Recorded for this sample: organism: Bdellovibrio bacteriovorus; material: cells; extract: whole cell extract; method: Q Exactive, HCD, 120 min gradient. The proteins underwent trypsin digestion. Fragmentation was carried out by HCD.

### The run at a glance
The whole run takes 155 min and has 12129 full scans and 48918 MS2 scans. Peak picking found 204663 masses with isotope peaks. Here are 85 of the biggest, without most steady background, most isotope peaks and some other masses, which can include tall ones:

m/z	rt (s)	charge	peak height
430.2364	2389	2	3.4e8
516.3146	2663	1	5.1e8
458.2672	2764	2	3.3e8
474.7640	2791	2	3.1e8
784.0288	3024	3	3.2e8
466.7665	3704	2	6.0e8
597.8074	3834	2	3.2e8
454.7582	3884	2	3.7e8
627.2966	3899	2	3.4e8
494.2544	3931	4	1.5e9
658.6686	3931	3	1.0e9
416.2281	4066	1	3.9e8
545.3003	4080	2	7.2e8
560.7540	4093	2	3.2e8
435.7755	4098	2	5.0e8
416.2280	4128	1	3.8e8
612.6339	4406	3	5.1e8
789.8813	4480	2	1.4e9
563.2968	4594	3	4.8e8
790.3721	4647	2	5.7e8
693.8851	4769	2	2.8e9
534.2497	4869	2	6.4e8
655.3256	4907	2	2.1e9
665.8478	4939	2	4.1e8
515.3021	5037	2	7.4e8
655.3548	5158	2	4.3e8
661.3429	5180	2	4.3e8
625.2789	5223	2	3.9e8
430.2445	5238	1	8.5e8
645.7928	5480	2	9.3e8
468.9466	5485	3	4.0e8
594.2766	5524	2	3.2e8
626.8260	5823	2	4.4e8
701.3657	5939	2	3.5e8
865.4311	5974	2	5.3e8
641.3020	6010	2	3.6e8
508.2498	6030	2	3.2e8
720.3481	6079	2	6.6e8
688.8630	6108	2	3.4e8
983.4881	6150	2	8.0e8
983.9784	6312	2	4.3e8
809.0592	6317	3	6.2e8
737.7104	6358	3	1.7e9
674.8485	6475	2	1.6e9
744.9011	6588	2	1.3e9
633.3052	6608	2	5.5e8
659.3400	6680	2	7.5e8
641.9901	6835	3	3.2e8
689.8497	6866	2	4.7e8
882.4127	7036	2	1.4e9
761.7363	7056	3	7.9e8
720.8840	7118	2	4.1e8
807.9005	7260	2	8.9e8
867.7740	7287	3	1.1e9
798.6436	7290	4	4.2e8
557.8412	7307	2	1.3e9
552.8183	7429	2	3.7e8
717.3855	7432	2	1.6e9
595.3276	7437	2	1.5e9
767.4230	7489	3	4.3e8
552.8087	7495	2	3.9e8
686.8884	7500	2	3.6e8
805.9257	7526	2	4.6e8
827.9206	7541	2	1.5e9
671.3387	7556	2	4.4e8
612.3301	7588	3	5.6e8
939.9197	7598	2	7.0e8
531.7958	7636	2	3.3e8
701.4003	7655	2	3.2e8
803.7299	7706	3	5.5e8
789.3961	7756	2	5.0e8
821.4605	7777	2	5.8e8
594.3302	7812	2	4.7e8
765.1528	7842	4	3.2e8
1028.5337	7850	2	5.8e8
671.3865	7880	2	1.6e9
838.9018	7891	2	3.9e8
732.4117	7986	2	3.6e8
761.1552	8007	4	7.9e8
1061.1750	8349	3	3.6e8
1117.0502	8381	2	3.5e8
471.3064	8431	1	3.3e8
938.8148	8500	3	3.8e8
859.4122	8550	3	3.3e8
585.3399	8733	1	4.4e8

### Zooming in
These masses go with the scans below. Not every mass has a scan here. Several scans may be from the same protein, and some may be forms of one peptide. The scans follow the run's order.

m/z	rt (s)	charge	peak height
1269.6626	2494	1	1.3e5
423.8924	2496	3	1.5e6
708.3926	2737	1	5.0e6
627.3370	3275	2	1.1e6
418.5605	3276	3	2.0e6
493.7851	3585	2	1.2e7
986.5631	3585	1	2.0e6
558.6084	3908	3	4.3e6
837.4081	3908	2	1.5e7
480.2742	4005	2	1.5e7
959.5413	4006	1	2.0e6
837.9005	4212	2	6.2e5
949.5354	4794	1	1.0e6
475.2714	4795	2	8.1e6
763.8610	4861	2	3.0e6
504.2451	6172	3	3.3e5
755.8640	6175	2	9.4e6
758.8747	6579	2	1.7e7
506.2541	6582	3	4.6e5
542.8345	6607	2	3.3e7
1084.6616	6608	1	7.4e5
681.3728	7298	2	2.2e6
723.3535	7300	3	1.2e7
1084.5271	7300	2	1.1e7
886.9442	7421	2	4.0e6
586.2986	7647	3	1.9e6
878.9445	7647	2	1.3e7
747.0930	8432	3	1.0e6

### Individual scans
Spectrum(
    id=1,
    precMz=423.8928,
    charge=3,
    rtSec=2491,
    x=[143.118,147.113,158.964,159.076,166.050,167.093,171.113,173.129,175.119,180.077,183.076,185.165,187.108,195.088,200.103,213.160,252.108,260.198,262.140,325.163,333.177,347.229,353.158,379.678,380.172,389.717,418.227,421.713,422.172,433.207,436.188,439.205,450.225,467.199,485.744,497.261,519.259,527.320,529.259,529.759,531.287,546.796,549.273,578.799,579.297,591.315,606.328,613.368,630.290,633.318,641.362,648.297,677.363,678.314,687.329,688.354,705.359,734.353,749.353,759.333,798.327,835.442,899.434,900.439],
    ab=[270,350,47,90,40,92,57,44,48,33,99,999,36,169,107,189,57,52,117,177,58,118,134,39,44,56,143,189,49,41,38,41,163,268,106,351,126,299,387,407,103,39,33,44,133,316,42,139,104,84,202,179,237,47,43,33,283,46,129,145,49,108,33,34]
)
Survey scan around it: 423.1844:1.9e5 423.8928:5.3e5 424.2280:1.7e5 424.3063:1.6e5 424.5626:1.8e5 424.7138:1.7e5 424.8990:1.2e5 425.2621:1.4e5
Fragment assignments: y1 +K (147.113); y2 +I (260.198); y3 +S (347.229); y5 +PM[Oxidation] (591.315); y6 +N (705.359); y7²⁺ +H (421.713); y8 +G (899.434); y8²⁺ (450.225); y9²⁺ +A (485.744); y10²⁺ +S (529.259); y11²⁺ +V (578.799); b2 +LV (213.160); y5-CH4SO (527.320); y6-CH4SO (641.362); y7-CH4SO²⁺ (389.717); y8-CH4SO (835.442); y8-CH4SO²⁺ (418.227); y10-CH4SO²⁺ (497.261); y11-CH4SO²⁺ (546.796); a2 (185.165); int(SAGH) (353.158); y10²⁺ M+1 (529.759); y8 M+1 (900.439)
Sequences that fit:
  LVSAGHNPM[Oxidation]SIK (very strong)
From: Chaperonin GroEL (groEL, Q6MRI1)

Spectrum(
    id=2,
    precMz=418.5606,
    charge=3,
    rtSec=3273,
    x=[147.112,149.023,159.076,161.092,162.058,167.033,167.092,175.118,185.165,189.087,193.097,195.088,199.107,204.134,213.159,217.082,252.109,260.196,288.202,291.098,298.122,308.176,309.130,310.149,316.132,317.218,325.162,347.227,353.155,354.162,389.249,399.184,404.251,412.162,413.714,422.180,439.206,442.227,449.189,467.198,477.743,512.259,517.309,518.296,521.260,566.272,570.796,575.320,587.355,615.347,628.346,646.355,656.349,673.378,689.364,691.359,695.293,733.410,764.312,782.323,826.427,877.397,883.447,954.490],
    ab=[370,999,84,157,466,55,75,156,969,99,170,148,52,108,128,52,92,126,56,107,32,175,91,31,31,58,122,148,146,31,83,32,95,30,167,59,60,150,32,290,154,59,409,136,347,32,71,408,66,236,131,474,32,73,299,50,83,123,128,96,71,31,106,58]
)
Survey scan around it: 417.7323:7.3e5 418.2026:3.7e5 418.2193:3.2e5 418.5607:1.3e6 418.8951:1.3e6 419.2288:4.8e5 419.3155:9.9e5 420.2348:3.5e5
Relative to scan 1, the neutral mass is about 16.00 Da lighter. Recurring here: that scan's b2, y1, y2 and y3. Moved by the same mass, divided by the ion's charge: that scan's y5 to 575.320, y6 to 689.364, y7²⁺ to 413.714, y8 to 883.447, y8²⁺ to 442.227.
Fragment assignments: y1 +K (147.112); y2 +I (260.196); y3 +S (347.227); y5 +PM (575.320); y6 +N (689.364); y7 +H (826.427); y7²⁺ (413.714); y8 +G (883.447); y8²⁺ (442.227); y9²⁺ +A (477.743); y10²⁺ +S (521.260); y11²⁺ +V (570.796); b2 +LV (213.159); y10-H2O²⁺ (512.259); a2 (185.165); int(PMS-H2O) (298.122); int(GHN) (309.130); int(PMS) (316.132); int(SAGH) (353.155)
Sequences that fit:
  LVSAGHNPMSIK (very strong)
From: Chaperonin GroEL (groEL, Q6MRI1)

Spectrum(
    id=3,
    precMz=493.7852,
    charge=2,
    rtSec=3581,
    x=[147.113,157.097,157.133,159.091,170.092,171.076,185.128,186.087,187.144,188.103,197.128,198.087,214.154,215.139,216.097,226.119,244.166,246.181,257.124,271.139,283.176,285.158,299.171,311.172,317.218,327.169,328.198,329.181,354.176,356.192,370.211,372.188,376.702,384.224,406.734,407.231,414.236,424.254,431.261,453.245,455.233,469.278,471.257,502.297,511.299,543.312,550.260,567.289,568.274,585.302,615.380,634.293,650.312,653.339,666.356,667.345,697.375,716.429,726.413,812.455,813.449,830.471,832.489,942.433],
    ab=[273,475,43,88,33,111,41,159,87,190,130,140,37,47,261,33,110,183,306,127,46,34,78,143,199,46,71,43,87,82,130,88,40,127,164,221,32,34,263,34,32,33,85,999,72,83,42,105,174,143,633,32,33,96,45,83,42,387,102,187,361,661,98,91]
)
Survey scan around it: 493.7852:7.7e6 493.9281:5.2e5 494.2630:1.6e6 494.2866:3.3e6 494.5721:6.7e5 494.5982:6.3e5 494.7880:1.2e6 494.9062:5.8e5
Fragment assignments: y1 +K (147.113); y2 +V (246.181); y3 +A (317.218); y4 +N (431.261); y5 +A (502.297); y6 +L (615.380); y7 +T (716.429); y8 +N (830.471); b2 +GV (157.097); b3 +N (271.139); b4 +T (372.188); y4-NH3 (414.236); y8-H2O (812.455); y8-NH3 (813.449); y8-H2O²⁺ (406.734); b4-H2O (354.176); int(LA-CO) (157.133); int(LA) (185.128); int(AN) (186.087); int(TL-CO) (187.144); int(NT-CO) (188.103); int(TL-H2O) (197.128); int(NT-H2O) (198.087); int(TL) (215.139); int(NT) (216.097); int(ANA) (257.124); int(LAN) (299.171); int(NTL-H2O) (311.172); int(NTL) (329.181); int(ANAV) (356.192); int(LANA) (370.211)
Sequences that fit:
  GVNTLANAVK (very strong)
From: Chaperonin GroEL (groEL, Q6MRI1)

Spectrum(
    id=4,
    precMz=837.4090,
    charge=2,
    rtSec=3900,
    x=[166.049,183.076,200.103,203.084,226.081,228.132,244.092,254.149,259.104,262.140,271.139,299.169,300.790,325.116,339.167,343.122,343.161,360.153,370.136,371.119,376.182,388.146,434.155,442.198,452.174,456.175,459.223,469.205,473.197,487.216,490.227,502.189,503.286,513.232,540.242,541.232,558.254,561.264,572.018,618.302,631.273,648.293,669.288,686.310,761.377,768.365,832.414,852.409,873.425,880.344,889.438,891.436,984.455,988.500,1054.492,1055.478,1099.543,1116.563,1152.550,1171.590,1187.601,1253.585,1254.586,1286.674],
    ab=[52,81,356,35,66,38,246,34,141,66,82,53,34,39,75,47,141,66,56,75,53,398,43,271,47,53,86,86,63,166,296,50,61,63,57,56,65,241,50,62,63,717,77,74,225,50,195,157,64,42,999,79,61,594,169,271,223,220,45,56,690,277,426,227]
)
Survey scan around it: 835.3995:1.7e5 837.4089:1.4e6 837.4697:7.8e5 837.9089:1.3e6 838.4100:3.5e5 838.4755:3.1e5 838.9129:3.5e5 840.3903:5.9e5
Fragment assignments: y2 +DK (262.140); y3 +N (376.182); y4 +N (490.227); y5 +A (561.264); y6 +S (648.293); y7 +I (761.377); y8 +A (832.414); y9 +G (889.438); y10 +V (988.500); y11 +Q (1116.563); y12 +A (1187.601); y13 +V (1286.674); b3 +GSN (259.104); b4 +E (388.146); b5 +V (487.216); b6 +A (558.254); b7 +Q (686.310); y4-NH3 (473.197); y6-NH3 (631.273); y11-NH3 (1099.543); b4-H2O (370.136); b4-NH3 (371.119); b5-H2O (469.205); b6-H2O (540.242); b6-NH3 (541.232); b7-NH3 (669.288); a4 (360.153); a5 (459.223); int(AQ) (200.103); int(NE-H2O) (226.081); int(QV) (228.132); int(NE) (244.092); int(VAQ) (299.169); int(NEV) (343.161)
Sequences that fit:
  GSNEVAQVGAISANNDK (very strong)
From: Chaperonin GroEL (groEL, Q6MRI1)

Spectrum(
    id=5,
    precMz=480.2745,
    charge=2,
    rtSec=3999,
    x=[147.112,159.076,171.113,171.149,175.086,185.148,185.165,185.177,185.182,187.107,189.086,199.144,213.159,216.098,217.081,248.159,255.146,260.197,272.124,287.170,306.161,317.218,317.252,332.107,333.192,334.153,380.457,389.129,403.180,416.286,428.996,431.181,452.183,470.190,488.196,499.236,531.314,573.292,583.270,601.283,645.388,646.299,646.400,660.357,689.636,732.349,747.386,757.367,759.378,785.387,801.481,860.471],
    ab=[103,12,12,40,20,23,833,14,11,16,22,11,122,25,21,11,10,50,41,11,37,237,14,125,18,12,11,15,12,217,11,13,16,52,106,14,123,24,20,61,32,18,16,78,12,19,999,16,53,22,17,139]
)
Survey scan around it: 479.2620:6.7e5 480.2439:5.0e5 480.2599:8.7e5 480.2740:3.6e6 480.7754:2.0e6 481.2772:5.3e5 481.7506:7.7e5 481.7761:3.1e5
Fragment assignments: y1 +K (147.112); y2 +L (260.197); y3 +G (317.218); y4 +V (416.286); y5 +D (531.314); y6 +E (660.357); y7 +S (747.386); y8 +I (860.471); b2 +VI (213.159); a2 (185.165); int(GL) (171.113); int(SE-CO) (189.086); int(SE) (217.081); int(DVG) (272.124); int(SED) (332.107)
Sequences that fit:
  VISEDVGLK (very strong)
From: Chaperonin GroEL (groEL, Q6MRI1)

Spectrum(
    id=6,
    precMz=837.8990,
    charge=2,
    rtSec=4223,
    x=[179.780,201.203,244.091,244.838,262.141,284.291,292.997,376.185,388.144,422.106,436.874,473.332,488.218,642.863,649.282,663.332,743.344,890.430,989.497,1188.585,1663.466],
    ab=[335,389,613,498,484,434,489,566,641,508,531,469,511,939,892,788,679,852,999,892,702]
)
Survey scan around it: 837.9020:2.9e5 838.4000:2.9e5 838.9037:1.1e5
Compared with scan 4, the neutral mass is about 0.98 Da heavier. Recurring here: that scan's b4, y2 and y3. Moved by the same mass: scan 4's y6 to 649.282, y9 to 890.430, y10 to 989.497, y12 to 1188.585.
Fragment assignments: y2 +DK (262.141); y3 +N (376.185); y6 +SAN[Deamidated] (649.282); y9 +GAI (890.430); y10 +V (989.497); y12 +AQ (1188.585); b4 (388.144)
Sequences that fit:
  GSNEVAQVGAISAN[Deamidated]NDK (weak)
  GSNEVAQVGAISANN[Deamidated]DK (very weak)
These differ only in where the modification sits.
From: Chaperonin GroEL (groEL, Q6MRI1)

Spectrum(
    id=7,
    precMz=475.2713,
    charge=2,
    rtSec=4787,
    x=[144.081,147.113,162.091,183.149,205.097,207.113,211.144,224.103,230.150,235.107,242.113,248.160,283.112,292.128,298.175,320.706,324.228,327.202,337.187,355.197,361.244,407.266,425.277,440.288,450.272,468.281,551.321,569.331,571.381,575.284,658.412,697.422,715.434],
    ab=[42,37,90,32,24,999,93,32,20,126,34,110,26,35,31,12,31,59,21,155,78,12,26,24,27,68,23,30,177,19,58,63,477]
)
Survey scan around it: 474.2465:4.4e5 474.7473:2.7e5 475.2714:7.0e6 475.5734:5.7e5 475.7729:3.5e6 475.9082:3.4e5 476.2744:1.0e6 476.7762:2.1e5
Fragment assignments: y1 +K (147.113); y2 +T (248.160); y3 +I (361.244); y5 +PL (571.381); y6 +S (658.412); y7 +G (715.434); b2 +SF (235.107); b3 +G (292.128); y2-H2O (230.150); y6-H2O²⁺ (320.706); y7-H2O (697.422); a2 (207.113); int(PL-CO) (183.149); int(FG) (205.097); int(PL) (211.144); int(GSP-H2O) (224.103); int(GSP) (242.113); int(SPL) (298.175); int(PLI) (324.228); int(GSPL) (355.197); int(PLIT) (425.277)
Sequences that fit:
  SFGSPLITK (very strong)
From: Chaperonin GroEL (groEL, Q6MRI1)

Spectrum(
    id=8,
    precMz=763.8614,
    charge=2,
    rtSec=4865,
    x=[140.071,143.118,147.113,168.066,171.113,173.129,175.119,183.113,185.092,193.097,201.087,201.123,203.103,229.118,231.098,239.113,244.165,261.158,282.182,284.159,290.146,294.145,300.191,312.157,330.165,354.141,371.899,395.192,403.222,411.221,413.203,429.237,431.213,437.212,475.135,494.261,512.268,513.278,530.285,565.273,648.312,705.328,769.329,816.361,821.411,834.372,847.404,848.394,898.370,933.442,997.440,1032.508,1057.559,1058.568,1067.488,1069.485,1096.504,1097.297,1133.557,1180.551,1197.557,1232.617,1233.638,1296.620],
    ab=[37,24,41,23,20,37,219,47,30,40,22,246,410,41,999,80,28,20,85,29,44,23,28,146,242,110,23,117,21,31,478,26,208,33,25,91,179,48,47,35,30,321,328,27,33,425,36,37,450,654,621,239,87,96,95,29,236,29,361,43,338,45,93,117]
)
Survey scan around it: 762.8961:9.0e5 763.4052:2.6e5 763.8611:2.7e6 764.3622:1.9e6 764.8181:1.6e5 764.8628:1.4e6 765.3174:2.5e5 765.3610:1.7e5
Fragment assignments: y1 +R (175.119); y2 +D (290.146); y3 +F (437.212); y4 +Q (565.273); y6 +GM[Oxidation] (769.329); y7 +E (898.370); y8 +V (997.440); y9 +V (1096.504); y10 +T (1197.557); y11 +V (1296.620); b2 +TE (231.098); b3 +V (330.165); b4 +T (431.213); b5 +V (530.285); y5-CH4SO (648.312); y6-CH4SO (705.328); y7-CH4SO (834.372); y8-CH4SO (933.442); y9-CH4SO (1032.508); y10-CH4SO (1133.557); b3-H2O (312.157); b4-H2O (413.203); b5-H2O (512.268); a2 (203.103); int(VT-CO) (173.129); int(VT-H2O) (183.113); int(VT) (201.123); int(EV) (229.118); int(VTV-H2O) (282.182); int(VTV) (300.191); int(EVTV) (429.237)
Sequences that fit:
  TEVTVVEGM[Oxidation]QFDR (very strong)
From: Chaperonin GroEL (groEL, Q6MRI1)

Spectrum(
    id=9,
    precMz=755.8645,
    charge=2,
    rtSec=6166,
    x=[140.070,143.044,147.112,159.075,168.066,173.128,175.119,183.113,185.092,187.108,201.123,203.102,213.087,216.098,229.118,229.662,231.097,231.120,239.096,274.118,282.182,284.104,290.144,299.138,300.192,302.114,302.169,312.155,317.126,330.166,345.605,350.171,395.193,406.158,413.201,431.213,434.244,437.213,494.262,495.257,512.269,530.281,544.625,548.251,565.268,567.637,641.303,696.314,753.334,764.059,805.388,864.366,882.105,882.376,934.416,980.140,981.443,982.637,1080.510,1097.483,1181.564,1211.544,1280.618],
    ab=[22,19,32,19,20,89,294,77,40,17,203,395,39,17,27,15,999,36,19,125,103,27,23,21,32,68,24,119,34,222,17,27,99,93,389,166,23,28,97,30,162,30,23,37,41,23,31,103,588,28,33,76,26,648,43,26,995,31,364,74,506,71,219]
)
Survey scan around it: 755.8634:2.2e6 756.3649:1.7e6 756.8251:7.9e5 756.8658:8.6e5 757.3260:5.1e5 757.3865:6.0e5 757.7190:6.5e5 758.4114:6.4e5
Compared with scan 8, the neutral mass is about 15.99 Da lighter. Recurring here: scan 8's b2, b3, b4, b5, y1, y2, y3 and y4. Moved by the same mass: that scan's y6 to 753.334, y7 to 882.376, y8 to 981.443, y9 to 1080.510, y10 to 1181.564.
Fragment assignments: y1 +R (175.119); y2 +D (290.144); y3 +F (437.213); y4 +Q (565.268); y5 +M (696.314); y6 +G (753.334); y7 +E (882.376); y8 +V (981.443); y9 +V (1080.510); y10 +T (1181.564); y11 +V (1280.618); b2 +TE (231.097); b3 +V (330.166); b4 +T (431.213); b5 +V (530.281); y4-NH3 (548.251); y7-H2O (864.366); b2-H2O (213.087); b3-H2O (312.155); b4-H2O (413.201); b5-H2O (512.269); a2 (203.102); a3 (302.169); int(VT-CO) (173.128); int(VT-H2O) (183.113); int(VT) (201.123); int(EV) (229.118); int(VTV-H2O) (282.182); int(VTV) (300.192); int(GMQ) (317.126)
Sequences that fit:
  TEVTVVEGMQFDR (very strong)
From: Chaperonin GroEL (groEL, Q6MRI1)

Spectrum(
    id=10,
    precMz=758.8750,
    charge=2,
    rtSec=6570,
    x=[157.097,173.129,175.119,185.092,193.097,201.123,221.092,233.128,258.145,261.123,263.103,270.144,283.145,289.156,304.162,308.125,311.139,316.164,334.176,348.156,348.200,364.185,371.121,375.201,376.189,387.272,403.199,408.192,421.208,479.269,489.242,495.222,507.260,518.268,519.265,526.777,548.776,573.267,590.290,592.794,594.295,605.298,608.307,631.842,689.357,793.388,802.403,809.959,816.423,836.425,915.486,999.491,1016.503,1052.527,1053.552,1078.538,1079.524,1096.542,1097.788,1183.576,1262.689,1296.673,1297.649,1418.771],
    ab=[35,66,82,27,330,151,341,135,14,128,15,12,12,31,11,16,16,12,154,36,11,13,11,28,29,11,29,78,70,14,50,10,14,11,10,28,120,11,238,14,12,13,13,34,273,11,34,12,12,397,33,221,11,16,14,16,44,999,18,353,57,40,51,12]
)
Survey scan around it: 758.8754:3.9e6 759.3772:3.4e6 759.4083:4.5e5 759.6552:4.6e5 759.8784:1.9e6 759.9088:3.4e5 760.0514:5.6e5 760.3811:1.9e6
Fragment assignments: y1 +R (175.119); y2 +E (304.162); y3 +A (375.201); y4 +N (489.242); y5 +T (590.290); y6 +V (689.357); y7 +F (836.425); y8 +Y (999.491); y9 +P (1096.542); y9²⁺ (548.776); y10 +S (1183.576); y11 +L (1296.673); b2 +GY (221.092); b3 +L (334.176); b4 +S (421.208); b5 +P (518.268); y5-NH3 (573.267); y9-H2O (1078.538); y9-NH3 (1079.524); b3-H2O (316.164); b4-H2O (403.199); a2 (193.097); int(SP-CO) (157.097); int(LS-CO) (173.129); int(SP) (185.092); int(LS) (201.123); int(PY-CO) (233.128); int(PY) (261.123); int(YF-CO) (283.145); int(YF) (311.139); int(SPY) (348.156); int(YLS) (364.185); int(PYF) (408.192); int(SPYF) (495.222); int(PYFV) (507.260); int(PYFVT) (608.307)
Sequences that fit:
  GYLSPYFVTNAER (very strong)
From: Chaperonin GroEL (groEL, Q6MRI1)

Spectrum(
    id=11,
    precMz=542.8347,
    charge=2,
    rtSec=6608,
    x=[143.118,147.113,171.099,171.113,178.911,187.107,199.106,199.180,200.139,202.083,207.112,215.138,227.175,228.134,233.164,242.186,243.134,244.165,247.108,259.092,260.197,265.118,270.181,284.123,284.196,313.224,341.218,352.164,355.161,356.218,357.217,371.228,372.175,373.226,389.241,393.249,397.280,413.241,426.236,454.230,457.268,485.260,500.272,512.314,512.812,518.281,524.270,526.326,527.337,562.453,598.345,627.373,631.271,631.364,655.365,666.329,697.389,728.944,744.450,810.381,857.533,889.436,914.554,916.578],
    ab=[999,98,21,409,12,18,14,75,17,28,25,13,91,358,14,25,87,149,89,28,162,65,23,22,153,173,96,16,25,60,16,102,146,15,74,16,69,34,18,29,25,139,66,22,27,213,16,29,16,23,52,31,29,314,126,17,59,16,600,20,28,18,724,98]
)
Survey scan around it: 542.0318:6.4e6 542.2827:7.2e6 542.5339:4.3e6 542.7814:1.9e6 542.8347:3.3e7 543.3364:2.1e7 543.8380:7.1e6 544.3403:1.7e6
Fragment assignments: y1 +K (147.113); y2 +L (260.197); y3 +E (389.241); y4 +E (518.281); y5 +I (631.364); y6 +I (744.450); y7 +I (857.533); y8 +G (914.554); b2 +AV (171.113); b3 +G (228.134); b4 +I (341.218); y2-H2O (242.186); y3-H2O (371.228); y4-H2O (500.272); a2 (143.118); a3 (200.139); a4 (313.224); int(II-CO) (199.180); int(IE-CO) (215.138); int(II) (227.175); int(IE) (243.134); int(EE) (259.092); int(VGI) (270.181); int(GII) (284.196); int(IIE) (356.218); int(IEE) (372.175); int(GIII) (397.280); int(IIEE) (485.260)
Sequences that fit:
  AVGIIIEELK (very strong)
From: Chaperonin GroEL (groEL, Q6MRI1)

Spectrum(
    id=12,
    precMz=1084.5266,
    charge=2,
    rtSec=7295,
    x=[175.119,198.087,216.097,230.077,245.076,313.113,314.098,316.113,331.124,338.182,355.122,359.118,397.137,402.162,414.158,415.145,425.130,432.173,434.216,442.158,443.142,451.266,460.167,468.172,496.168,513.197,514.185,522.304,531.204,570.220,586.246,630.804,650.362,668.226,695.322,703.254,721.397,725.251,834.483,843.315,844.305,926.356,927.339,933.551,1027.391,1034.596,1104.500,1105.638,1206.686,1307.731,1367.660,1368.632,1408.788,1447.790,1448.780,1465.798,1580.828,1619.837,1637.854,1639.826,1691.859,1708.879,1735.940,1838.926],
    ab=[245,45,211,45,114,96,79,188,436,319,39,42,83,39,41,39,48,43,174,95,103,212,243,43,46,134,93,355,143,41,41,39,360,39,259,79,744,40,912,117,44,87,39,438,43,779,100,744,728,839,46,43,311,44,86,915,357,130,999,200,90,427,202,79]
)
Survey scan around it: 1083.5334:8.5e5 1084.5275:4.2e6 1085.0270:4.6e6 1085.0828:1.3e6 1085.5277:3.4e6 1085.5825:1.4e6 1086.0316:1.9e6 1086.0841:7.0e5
Fragment assignments: y1 +R (175.119); y2 +Y (338.182); y3 +I (451.266); y4 +A (522.304); y5 +Q (650.362); y6 +A (721.397); y7 +L (834.483); y8 +V (933.551); y9 +T (1034.596); y10 +A (1105.638); y11 +T (1206.686); y12 +T (1307.731); y13 +T (1408.788); y14 +G (1465.798); y15 +D (1580.828); y16 +G (1637.854); y17 +A (1708.879); b2 +TN (216.097); b3 +D (331.124); b4 +E (460.167); b5 +A (531.204); b7 +GD (703.254); y14-H2O (1447.790); y14-NH3 (1448.780); y16-H2O (1619.837); y17-NH3 (1691.859); b2-H2O (198.087); b3-H2O (313.113); b3-NH3 (314.098); b4-H2O (442.158); b4-NH3 (443.142); b5-H2O (513.197); b6-H2O (570.220); b9-H2O (843.315); a4 (432.173); int(ND) (230.077); int(DE) (245.076); int(DEA) (316.113); int(NDE) (359.118)
Sequences that fit:
  TNDEAGDGTTTATVLAQAIYR (very strong)
From: Chaperonin GroEL (groEL, Q6MRI1)

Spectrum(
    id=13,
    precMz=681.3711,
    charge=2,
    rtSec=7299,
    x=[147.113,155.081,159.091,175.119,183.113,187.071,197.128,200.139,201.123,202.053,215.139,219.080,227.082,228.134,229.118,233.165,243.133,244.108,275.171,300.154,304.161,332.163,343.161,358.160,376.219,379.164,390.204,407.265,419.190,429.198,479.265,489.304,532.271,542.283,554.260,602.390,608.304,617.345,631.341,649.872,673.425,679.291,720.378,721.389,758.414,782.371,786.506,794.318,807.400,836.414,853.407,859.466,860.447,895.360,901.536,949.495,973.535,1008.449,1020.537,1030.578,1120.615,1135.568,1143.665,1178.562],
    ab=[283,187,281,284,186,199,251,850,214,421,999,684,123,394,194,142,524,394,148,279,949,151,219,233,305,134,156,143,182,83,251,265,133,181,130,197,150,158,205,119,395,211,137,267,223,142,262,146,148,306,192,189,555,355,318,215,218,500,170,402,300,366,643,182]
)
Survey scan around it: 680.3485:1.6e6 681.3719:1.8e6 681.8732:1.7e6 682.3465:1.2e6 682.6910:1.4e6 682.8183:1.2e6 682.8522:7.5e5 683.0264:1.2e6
Fragment assignments: y1 +K (147.113); y3 +GA (275.171); y4 +T (376.219); y5 +L (489.304); y6 +I (602.390); y7 +A (673.425); y8 +I (786.506); y9 +D (901.536); y10 +E (1030.578); y11 +L (1143.665); b2 +AM[Oxidation] (219.080); b3 +L (332.163); y2-H2O (200.139); y2-NH3 (201.123); b2-CH4SO (155.081); int(DIA) (300.154); int(LED) (358.160); int(EDIA) (429.198)
Sequences that fit:
  AM[Oxidation]LEDIAILTGAK (very strong)
From: Chaperonin GroEL (groEL, Q6MRI1)
Another precursor seems to contribute: NLDALDLEFNAK [z=2] - b2 (228.134); b3 (343.161); y4 (479.265); y5 (608.304); y6 (721.389); y7 (836.414); y8 (949.495); y9 (1020.537); y10 (1135.568)

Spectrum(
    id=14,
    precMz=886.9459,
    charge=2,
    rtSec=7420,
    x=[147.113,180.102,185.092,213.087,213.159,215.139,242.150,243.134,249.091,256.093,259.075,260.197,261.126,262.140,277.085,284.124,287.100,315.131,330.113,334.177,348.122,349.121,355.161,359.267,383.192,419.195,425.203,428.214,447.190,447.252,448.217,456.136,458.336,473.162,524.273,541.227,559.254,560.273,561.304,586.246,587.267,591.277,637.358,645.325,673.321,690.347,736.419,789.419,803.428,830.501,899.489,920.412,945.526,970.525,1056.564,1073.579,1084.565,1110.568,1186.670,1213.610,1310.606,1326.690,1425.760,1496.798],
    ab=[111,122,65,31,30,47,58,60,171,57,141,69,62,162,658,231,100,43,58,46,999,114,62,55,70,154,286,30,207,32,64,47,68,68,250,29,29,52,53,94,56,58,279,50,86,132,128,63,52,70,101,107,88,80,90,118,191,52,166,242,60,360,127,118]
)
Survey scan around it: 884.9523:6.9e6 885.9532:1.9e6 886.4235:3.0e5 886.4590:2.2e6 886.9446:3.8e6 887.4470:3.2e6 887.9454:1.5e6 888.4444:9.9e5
Fragment assignments: y1 +K (147.113); y2 +D (262.140); y3 +Y (425.203); y4 +V (524.273); y5 +L (637.358); y6 +V (736.419); y7 +Y (899.489); y8 +A (970.525); y9 +N (1084.565); y10 +E (1213.610); y11 +L (1326.690); y12 +V (1425.760); y13 +A (1496.798); b2 +M[Oxidation]E (277.085); b3 +A (348.122); b4 +V (447.190); b5 +L (560.273); b2-CH4SO (213.087); b2-H2O (259.075); b3-CH4SO (284.124); b3-H2O (330.113); b4-CH4SO (383.192); a2 (249.091); a4 (419.195); int(VL) (213.159); int(LE-CO) (215.139); int(LE) (243.134); int(ENA) (315.131); int(AYV) (334.177); int(LENA) (428.214); int(NAYV) (448.217)
Sequences that fit:
  M[Oxidation]EAVLENAYVLVYDK (very strong)
From: Chaperonin GroEL (groEL, Q6MRI1)

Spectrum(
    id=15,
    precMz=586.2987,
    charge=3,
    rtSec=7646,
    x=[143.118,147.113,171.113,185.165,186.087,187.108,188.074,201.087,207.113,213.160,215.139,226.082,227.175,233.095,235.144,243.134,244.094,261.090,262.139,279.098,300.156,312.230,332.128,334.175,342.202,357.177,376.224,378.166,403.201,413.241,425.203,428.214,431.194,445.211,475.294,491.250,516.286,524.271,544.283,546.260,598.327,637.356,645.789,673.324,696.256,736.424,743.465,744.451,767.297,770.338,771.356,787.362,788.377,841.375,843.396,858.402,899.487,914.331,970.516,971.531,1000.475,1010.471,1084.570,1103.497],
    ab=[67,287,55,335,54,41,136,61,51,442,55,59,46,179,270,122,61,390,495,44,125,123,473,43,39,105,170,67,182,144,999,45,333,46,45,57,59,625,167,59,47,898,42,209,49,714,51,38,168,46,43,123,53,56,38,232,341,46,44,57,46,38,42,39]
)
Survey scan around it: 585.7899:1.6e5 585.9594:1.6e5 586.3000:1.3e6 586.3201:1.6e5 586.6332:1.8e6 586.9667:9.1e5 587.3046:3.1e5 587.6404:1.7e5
Compared with scan 14, the neutral mass is about 16.00 Da lighter. The peaks in common include scan 14's y2, y3, y4, y5, y6, y7, y8 and y9. Shifted by that mass: that scan's b2 to 261.090, b3 to 332.128, b4 to 431.194, b5 to 544.283.
Fragment assignments: y1 +K (147.113); y2 +D (262.139); y3 +Y (425.203); y4 +V (524.271); y5 +L (637.356); y6 +V (736.424); y7 +Y (899.487); y8 +A (970.516); y9 +N (1084.570); b2 +ME (261.090); b3 +A (332.128); b4 +V (431.194); b5 +L (544.283); b6 +E (673.324); b7 +N (787.362); b8 +A (858.402); b7-NH3 (770.338); b8-NH3 (841.375); a2 (233.095); a4 (403.201); a5 (516.286); int(AV-CO) (143.118); int(AV) (171.113); int(VL-CO) (185.165); int(NA) (186.087); int(EA) (201.087); int(VL) (213.160); int(LE-CO) (215.139); int(EN-H2O) (226.082); int(LE) (243.134); int(EN) (244.094); int(YD) (279.098); int(EAV) (300.156); int(VLV) (312.230); int(AYV) (334.175); int(VLE) (342.202); int(LEN) (357.177); int(YVL) (376.224); int(VYD) (378.166); int(EAVL) (413.241); int(LENA) (428.214); int(YVLV) (475.294); int(LVYD) (491.250)
Sequences that fit:
  MEAVLENAYVLVYDK (very strong)
From: Chaperonin GroEL (groEL, Q6MRI1)

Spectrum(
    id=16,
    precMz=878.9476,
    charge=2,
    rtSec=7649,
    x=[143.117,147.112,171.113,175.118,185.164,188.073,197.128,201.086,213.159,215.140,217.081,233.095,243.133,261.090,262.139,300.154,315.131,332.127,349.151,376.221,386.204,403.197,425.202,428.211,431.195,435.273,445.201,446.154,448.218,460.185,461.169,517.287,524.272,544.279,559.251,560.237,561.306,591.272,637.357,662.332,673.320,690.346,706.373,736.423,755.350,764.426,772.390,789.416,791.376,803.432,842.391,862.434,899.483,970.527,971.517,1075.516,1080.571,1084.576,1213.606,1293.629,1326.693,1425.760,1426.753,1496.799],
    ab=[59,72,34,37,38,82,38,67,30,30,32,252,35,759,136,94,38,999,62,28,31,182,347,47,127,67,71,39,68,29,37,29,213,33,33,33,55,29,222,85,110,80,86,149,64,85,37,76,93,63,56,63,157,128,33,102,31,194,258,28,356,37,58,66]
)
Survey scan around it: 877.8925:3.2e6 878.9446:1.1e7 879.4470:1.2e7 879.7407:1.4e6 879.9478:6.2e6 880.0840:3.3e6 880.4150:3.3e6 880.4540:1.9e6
Same neutral mass as scan 15, at another charge and at about the same time. Shared peaks include scan 15's y1, y2, y3, y4, y5, y6, y7 and y8.
Fragment assignments: y1 +K (147.112); y2 +D (262.139); y3 +Y (425.202); y4 +V (524.272); y5 +L (637.357); y6 +V (736.423); y7 +Y (899.483); y8 +A (970.527); y10 +EN (1213.606); y11 +L (1326.693); y12 +V (1425.760); y13 +A (1496.799); b2 +ME (261.090); b3 +A (332.127); b4 +V (431.195); b5 +L (544.279); b6 +E (673.320); a2 (233.095); int(AV-CO) (143.117); int(AV) (171.113); int(VL-CO) (185.164); int(EA) (201.086); int(VL) (213.159); int(LE-CO) (215.140); int(LE) (243.133); int(EAV) (300.154); int(ENA) (315.131); int(NAY) (349.151); int(YVL) (376.221); int(LENA) (428.211); int(NAYV) (448.218); y12 M+1 (1426.753)
Sequences that fit:
  MEAVLENAYVLVYDK (very strong)
From: Chaperonin GroEL (groEL, Q6MRI1)

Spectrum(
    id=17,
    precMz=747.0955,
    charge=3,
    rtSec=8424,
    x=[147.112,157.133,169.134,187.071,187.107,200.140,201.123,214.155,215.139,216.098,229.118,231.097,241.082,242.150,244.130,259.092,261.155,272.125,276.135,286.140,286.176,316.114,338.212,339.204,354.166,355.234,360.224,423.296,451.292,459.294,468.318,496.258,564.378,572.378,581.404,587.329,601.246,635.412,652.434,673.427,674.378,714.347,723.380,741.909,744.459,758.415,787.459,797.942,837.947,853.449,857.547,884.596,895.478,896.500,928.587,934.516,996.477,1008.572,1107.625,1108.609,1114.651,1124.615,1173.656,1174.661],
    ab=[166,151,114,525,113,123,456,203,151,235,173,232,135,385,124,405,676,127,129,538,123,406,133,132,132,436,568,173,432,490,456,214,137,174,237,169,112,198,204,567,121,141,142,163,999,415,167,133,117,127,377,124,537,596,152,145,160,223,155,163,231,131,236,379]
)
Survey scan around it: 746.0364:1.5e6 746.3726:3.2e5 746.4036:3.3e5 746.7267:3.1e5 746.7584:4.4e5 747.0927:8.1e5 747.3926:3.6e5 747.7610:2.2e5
Fragment assignments: y1 +K (147.112); y2 +N (261.155); y3 +V (360.224); y4 +V (459.294); y5 +L (572.378); y6 +T (673.427); y7 +A (744.459); y8 +L (857.547); y9 +A (928.587); y11 +GE (1114.651); b2 +QL (242.150); b3 +L (355.234); b4 +I (468.318); b5 +I (581.404); b6 +A (652.434); b8 +ED (896.500); b10 +VE (1124.615); y2-NH3 (244.130); b3-NH3 (338.212); b4-NH3 (451.292); b5-NH3 (564.378); b6-NH3 (635.412); a2 (214.155); int(EG) (187.071); int(VE-CO) (201.123); int(TL) (215.139); int(VE) (229.118); int(VEG) (286.140); int(LAT) (286.176); int(AED) (316.114)
Sequences that fit:
  QLLIIAEDVEGEALATLVVNK picked at isotope +1 (very strong)
From: Chaperonin GroEL (groEL, Q6MRI1)

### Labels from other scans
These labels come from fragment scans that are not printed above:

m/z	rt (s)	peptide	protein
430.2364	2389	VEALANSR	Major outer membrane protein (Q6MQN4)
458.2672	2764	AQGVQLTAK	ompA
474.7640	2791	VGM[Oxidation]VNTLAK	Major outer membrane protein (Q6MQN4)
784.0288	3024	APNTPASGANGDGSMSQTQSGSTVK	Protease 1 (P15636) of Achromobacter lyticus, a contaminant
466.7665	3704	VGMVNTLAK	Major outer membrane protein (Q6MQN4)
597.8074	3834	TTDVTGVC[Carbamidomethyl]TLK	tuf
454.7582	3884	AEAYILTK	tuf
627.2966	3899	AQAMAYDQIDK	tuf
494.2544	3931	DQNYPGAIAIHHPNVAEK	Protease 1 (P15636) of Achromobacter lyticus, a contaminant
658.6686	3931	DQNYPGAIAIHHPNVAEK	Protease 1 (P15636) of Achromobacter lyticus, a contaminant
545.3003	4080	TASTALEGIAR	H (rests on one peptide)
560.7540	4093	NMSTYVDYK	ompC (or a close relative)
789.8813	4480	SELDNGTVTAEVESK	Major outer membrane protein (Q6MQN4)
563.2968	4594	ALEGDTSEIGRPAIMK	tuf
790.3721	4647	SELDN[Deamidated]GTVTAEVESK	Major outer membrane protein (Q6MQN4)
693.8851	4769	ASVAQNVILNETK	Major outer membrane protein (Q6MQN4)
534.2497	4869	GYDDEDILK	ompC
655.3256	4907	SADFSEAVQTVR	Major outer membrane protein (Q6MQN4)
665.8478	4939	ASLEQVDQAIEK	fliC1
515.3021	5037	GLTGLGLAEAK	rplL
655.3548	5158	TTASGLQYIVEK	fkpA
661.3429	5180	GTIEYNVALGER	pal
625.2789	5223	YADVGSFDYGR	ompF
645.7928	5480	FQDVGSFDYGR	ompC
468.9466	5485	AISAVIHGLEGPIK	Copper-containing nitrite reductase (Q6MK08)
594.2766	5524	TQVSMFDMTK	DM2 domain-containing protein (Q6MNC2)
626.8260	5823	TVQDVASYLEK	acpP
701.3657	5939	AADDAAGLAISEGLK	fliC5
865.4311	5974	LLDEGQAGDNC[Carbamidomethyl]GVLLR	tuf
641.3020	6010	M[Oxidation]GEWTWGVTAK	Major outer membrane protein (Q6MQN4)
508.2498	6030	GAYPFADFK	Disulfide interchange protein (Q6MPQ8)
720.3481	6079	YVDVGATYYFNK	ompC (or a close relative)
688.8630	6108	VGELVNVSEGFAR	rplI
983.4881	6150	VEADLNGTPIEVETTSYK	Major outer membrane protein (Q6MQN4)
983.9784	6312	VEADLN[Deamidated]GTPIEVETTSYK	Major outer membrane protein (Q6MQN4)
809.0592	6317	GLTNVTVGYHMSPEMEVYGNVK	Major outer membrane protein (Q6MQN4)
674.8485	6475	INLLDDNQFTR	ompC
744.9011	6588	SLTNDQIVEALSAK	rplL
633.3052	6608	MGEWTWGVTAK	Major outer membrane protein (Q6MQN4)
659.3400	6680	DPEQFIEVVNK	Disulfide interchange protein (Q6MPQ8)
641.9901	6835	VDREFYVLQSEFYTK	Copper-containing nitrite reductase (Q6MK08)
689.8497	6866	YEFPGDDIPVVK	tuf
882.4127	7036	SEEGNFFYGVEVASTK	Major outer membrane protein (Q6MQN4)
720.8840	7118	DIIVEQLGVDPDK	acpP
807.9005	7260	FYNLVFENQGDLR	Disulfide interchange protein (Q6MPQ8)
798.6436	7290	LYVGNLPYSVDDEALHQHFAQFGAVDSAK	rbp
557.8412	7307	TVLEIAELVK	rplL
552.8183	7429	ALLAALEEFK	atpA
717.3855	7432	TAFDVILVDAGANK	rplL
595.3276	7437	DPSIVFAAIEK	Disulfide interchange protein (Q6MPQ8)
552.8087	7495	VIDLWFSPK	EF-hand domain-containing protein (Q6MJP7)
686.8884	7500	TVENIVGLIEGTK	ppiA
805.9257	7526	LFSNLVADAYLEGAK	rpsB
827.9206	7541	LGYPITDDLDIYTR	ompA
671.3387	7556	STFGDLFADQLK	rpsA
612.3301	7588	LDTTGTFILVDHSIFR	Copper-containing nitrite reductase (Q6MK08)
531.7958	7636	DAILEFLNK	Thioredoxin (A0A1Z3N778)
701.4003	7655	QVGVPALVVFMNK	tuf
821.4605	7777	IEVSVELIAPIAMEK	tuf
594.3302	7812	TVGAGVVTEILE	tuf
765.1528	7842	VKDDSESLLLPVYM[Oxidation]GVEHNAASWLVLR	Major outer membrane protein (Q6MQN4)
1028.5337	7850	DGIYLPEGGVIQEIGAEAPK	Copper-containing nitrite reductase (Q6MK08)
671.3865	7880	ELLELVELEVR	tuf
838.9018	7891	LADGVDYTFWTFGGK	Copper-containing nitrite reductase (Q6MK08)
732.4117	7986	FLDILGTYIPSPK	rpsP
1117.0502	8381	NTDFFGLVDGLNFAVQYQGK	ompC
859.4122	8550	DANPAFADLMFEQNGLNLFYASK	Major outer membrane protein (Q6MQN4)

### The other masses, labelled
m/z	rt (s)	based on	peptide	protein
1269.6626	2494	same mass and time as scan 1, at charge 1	LVSAGHNPM[Oxidation]SIK	groEL
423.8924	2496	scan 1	LVSAGHNPM[Oxidation]SIK	groEL
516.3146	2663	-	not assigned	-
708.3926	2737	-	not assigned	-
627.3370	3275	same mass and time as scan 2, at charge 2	LVSAGHNPMSIK	groEL
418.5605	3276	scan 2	LVSAGHNPMSIK	groEL
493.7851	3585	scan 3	GVNTLANAVK	groEL
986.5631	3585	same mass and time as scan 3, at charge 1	GVNTLANAVK	groEL
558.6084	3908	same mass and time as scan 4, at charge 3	GSNEVAQVGAISANNDK	groEL
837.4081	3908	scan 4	GSNEVAQVGAISANNDK	groEL
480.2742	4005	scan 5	VISEDVGLK	groEL
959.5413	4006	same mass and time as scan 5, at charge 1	VISEDVGLK	groEL
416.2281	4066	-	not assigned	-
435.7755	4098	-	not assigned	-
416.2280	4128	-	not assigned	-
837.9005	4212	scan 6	GSNEVAQVGAISAN[Deamidated]NDK (site uncertain)	groEL
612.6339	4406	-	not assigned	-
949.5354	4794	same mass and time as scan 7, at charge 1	SFGSPLITK	groEL
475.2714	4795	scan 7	SFGSPLITK	groEL
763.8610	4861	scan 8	TEVTVVEGM[Oxidation]QFDR	groEL
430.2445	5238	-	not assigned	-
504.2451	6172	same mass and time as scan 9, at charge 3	TEVTVVEGMQFDR	groEL
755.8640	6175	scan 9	TEVTVVEGMQFDR	groEL
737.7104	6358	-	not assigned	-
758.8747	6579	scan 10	GYLSPYFVTNAER	groEL
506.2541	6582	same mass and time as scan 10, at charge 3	GYLSPYFVTNAER	groEL
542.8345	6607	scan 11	AVGIIIEELK	groEL
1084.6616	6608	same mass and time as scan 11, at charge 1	AVGIIIEELK	groEL
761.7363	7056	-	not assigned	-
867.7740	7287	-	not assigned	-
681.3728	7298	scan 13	AM[Oxidation]LEDIAILTGAK	groEL
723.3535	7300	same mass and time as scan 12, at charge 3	TNDEAGDGTTTATVLAQAIYR	groEL
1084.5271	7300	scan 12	TNDEAGDGTTTATVLAQAIYR	groEL
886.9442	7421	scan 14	M[Oxidation]EAVLENAYVLVYDK	groEL
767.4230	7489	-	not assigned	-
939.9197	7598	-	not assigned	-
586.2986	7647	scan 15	MEAVLENAYVLVYDK	groEL
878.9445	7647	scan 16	MEAVLENAYVLVYDK	groEL
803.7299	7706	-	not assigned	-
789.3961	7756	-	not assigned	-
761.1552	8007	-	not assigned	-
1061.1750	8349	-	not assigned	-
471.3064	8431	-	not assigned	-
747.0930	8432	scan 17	QLLIIAEDVEGEALATLVVNK picked at isotope +1	groEL
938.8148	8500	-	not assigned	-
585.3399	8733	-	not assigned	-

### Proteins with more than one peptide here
- Scans 1, 2, 3, 4, 5, 6, 7, 8, 9, 10, 11, 12, 13, 14, 15, 16 and 17: 12 peptides of Chaperonin GroEL (groEL, Q6MRI1). These scans cover residues 18-27, 42-50, 80-100, 105-116, 122-131, 139-155, 184-224, 245-265 and 286-307 of its 546 residues.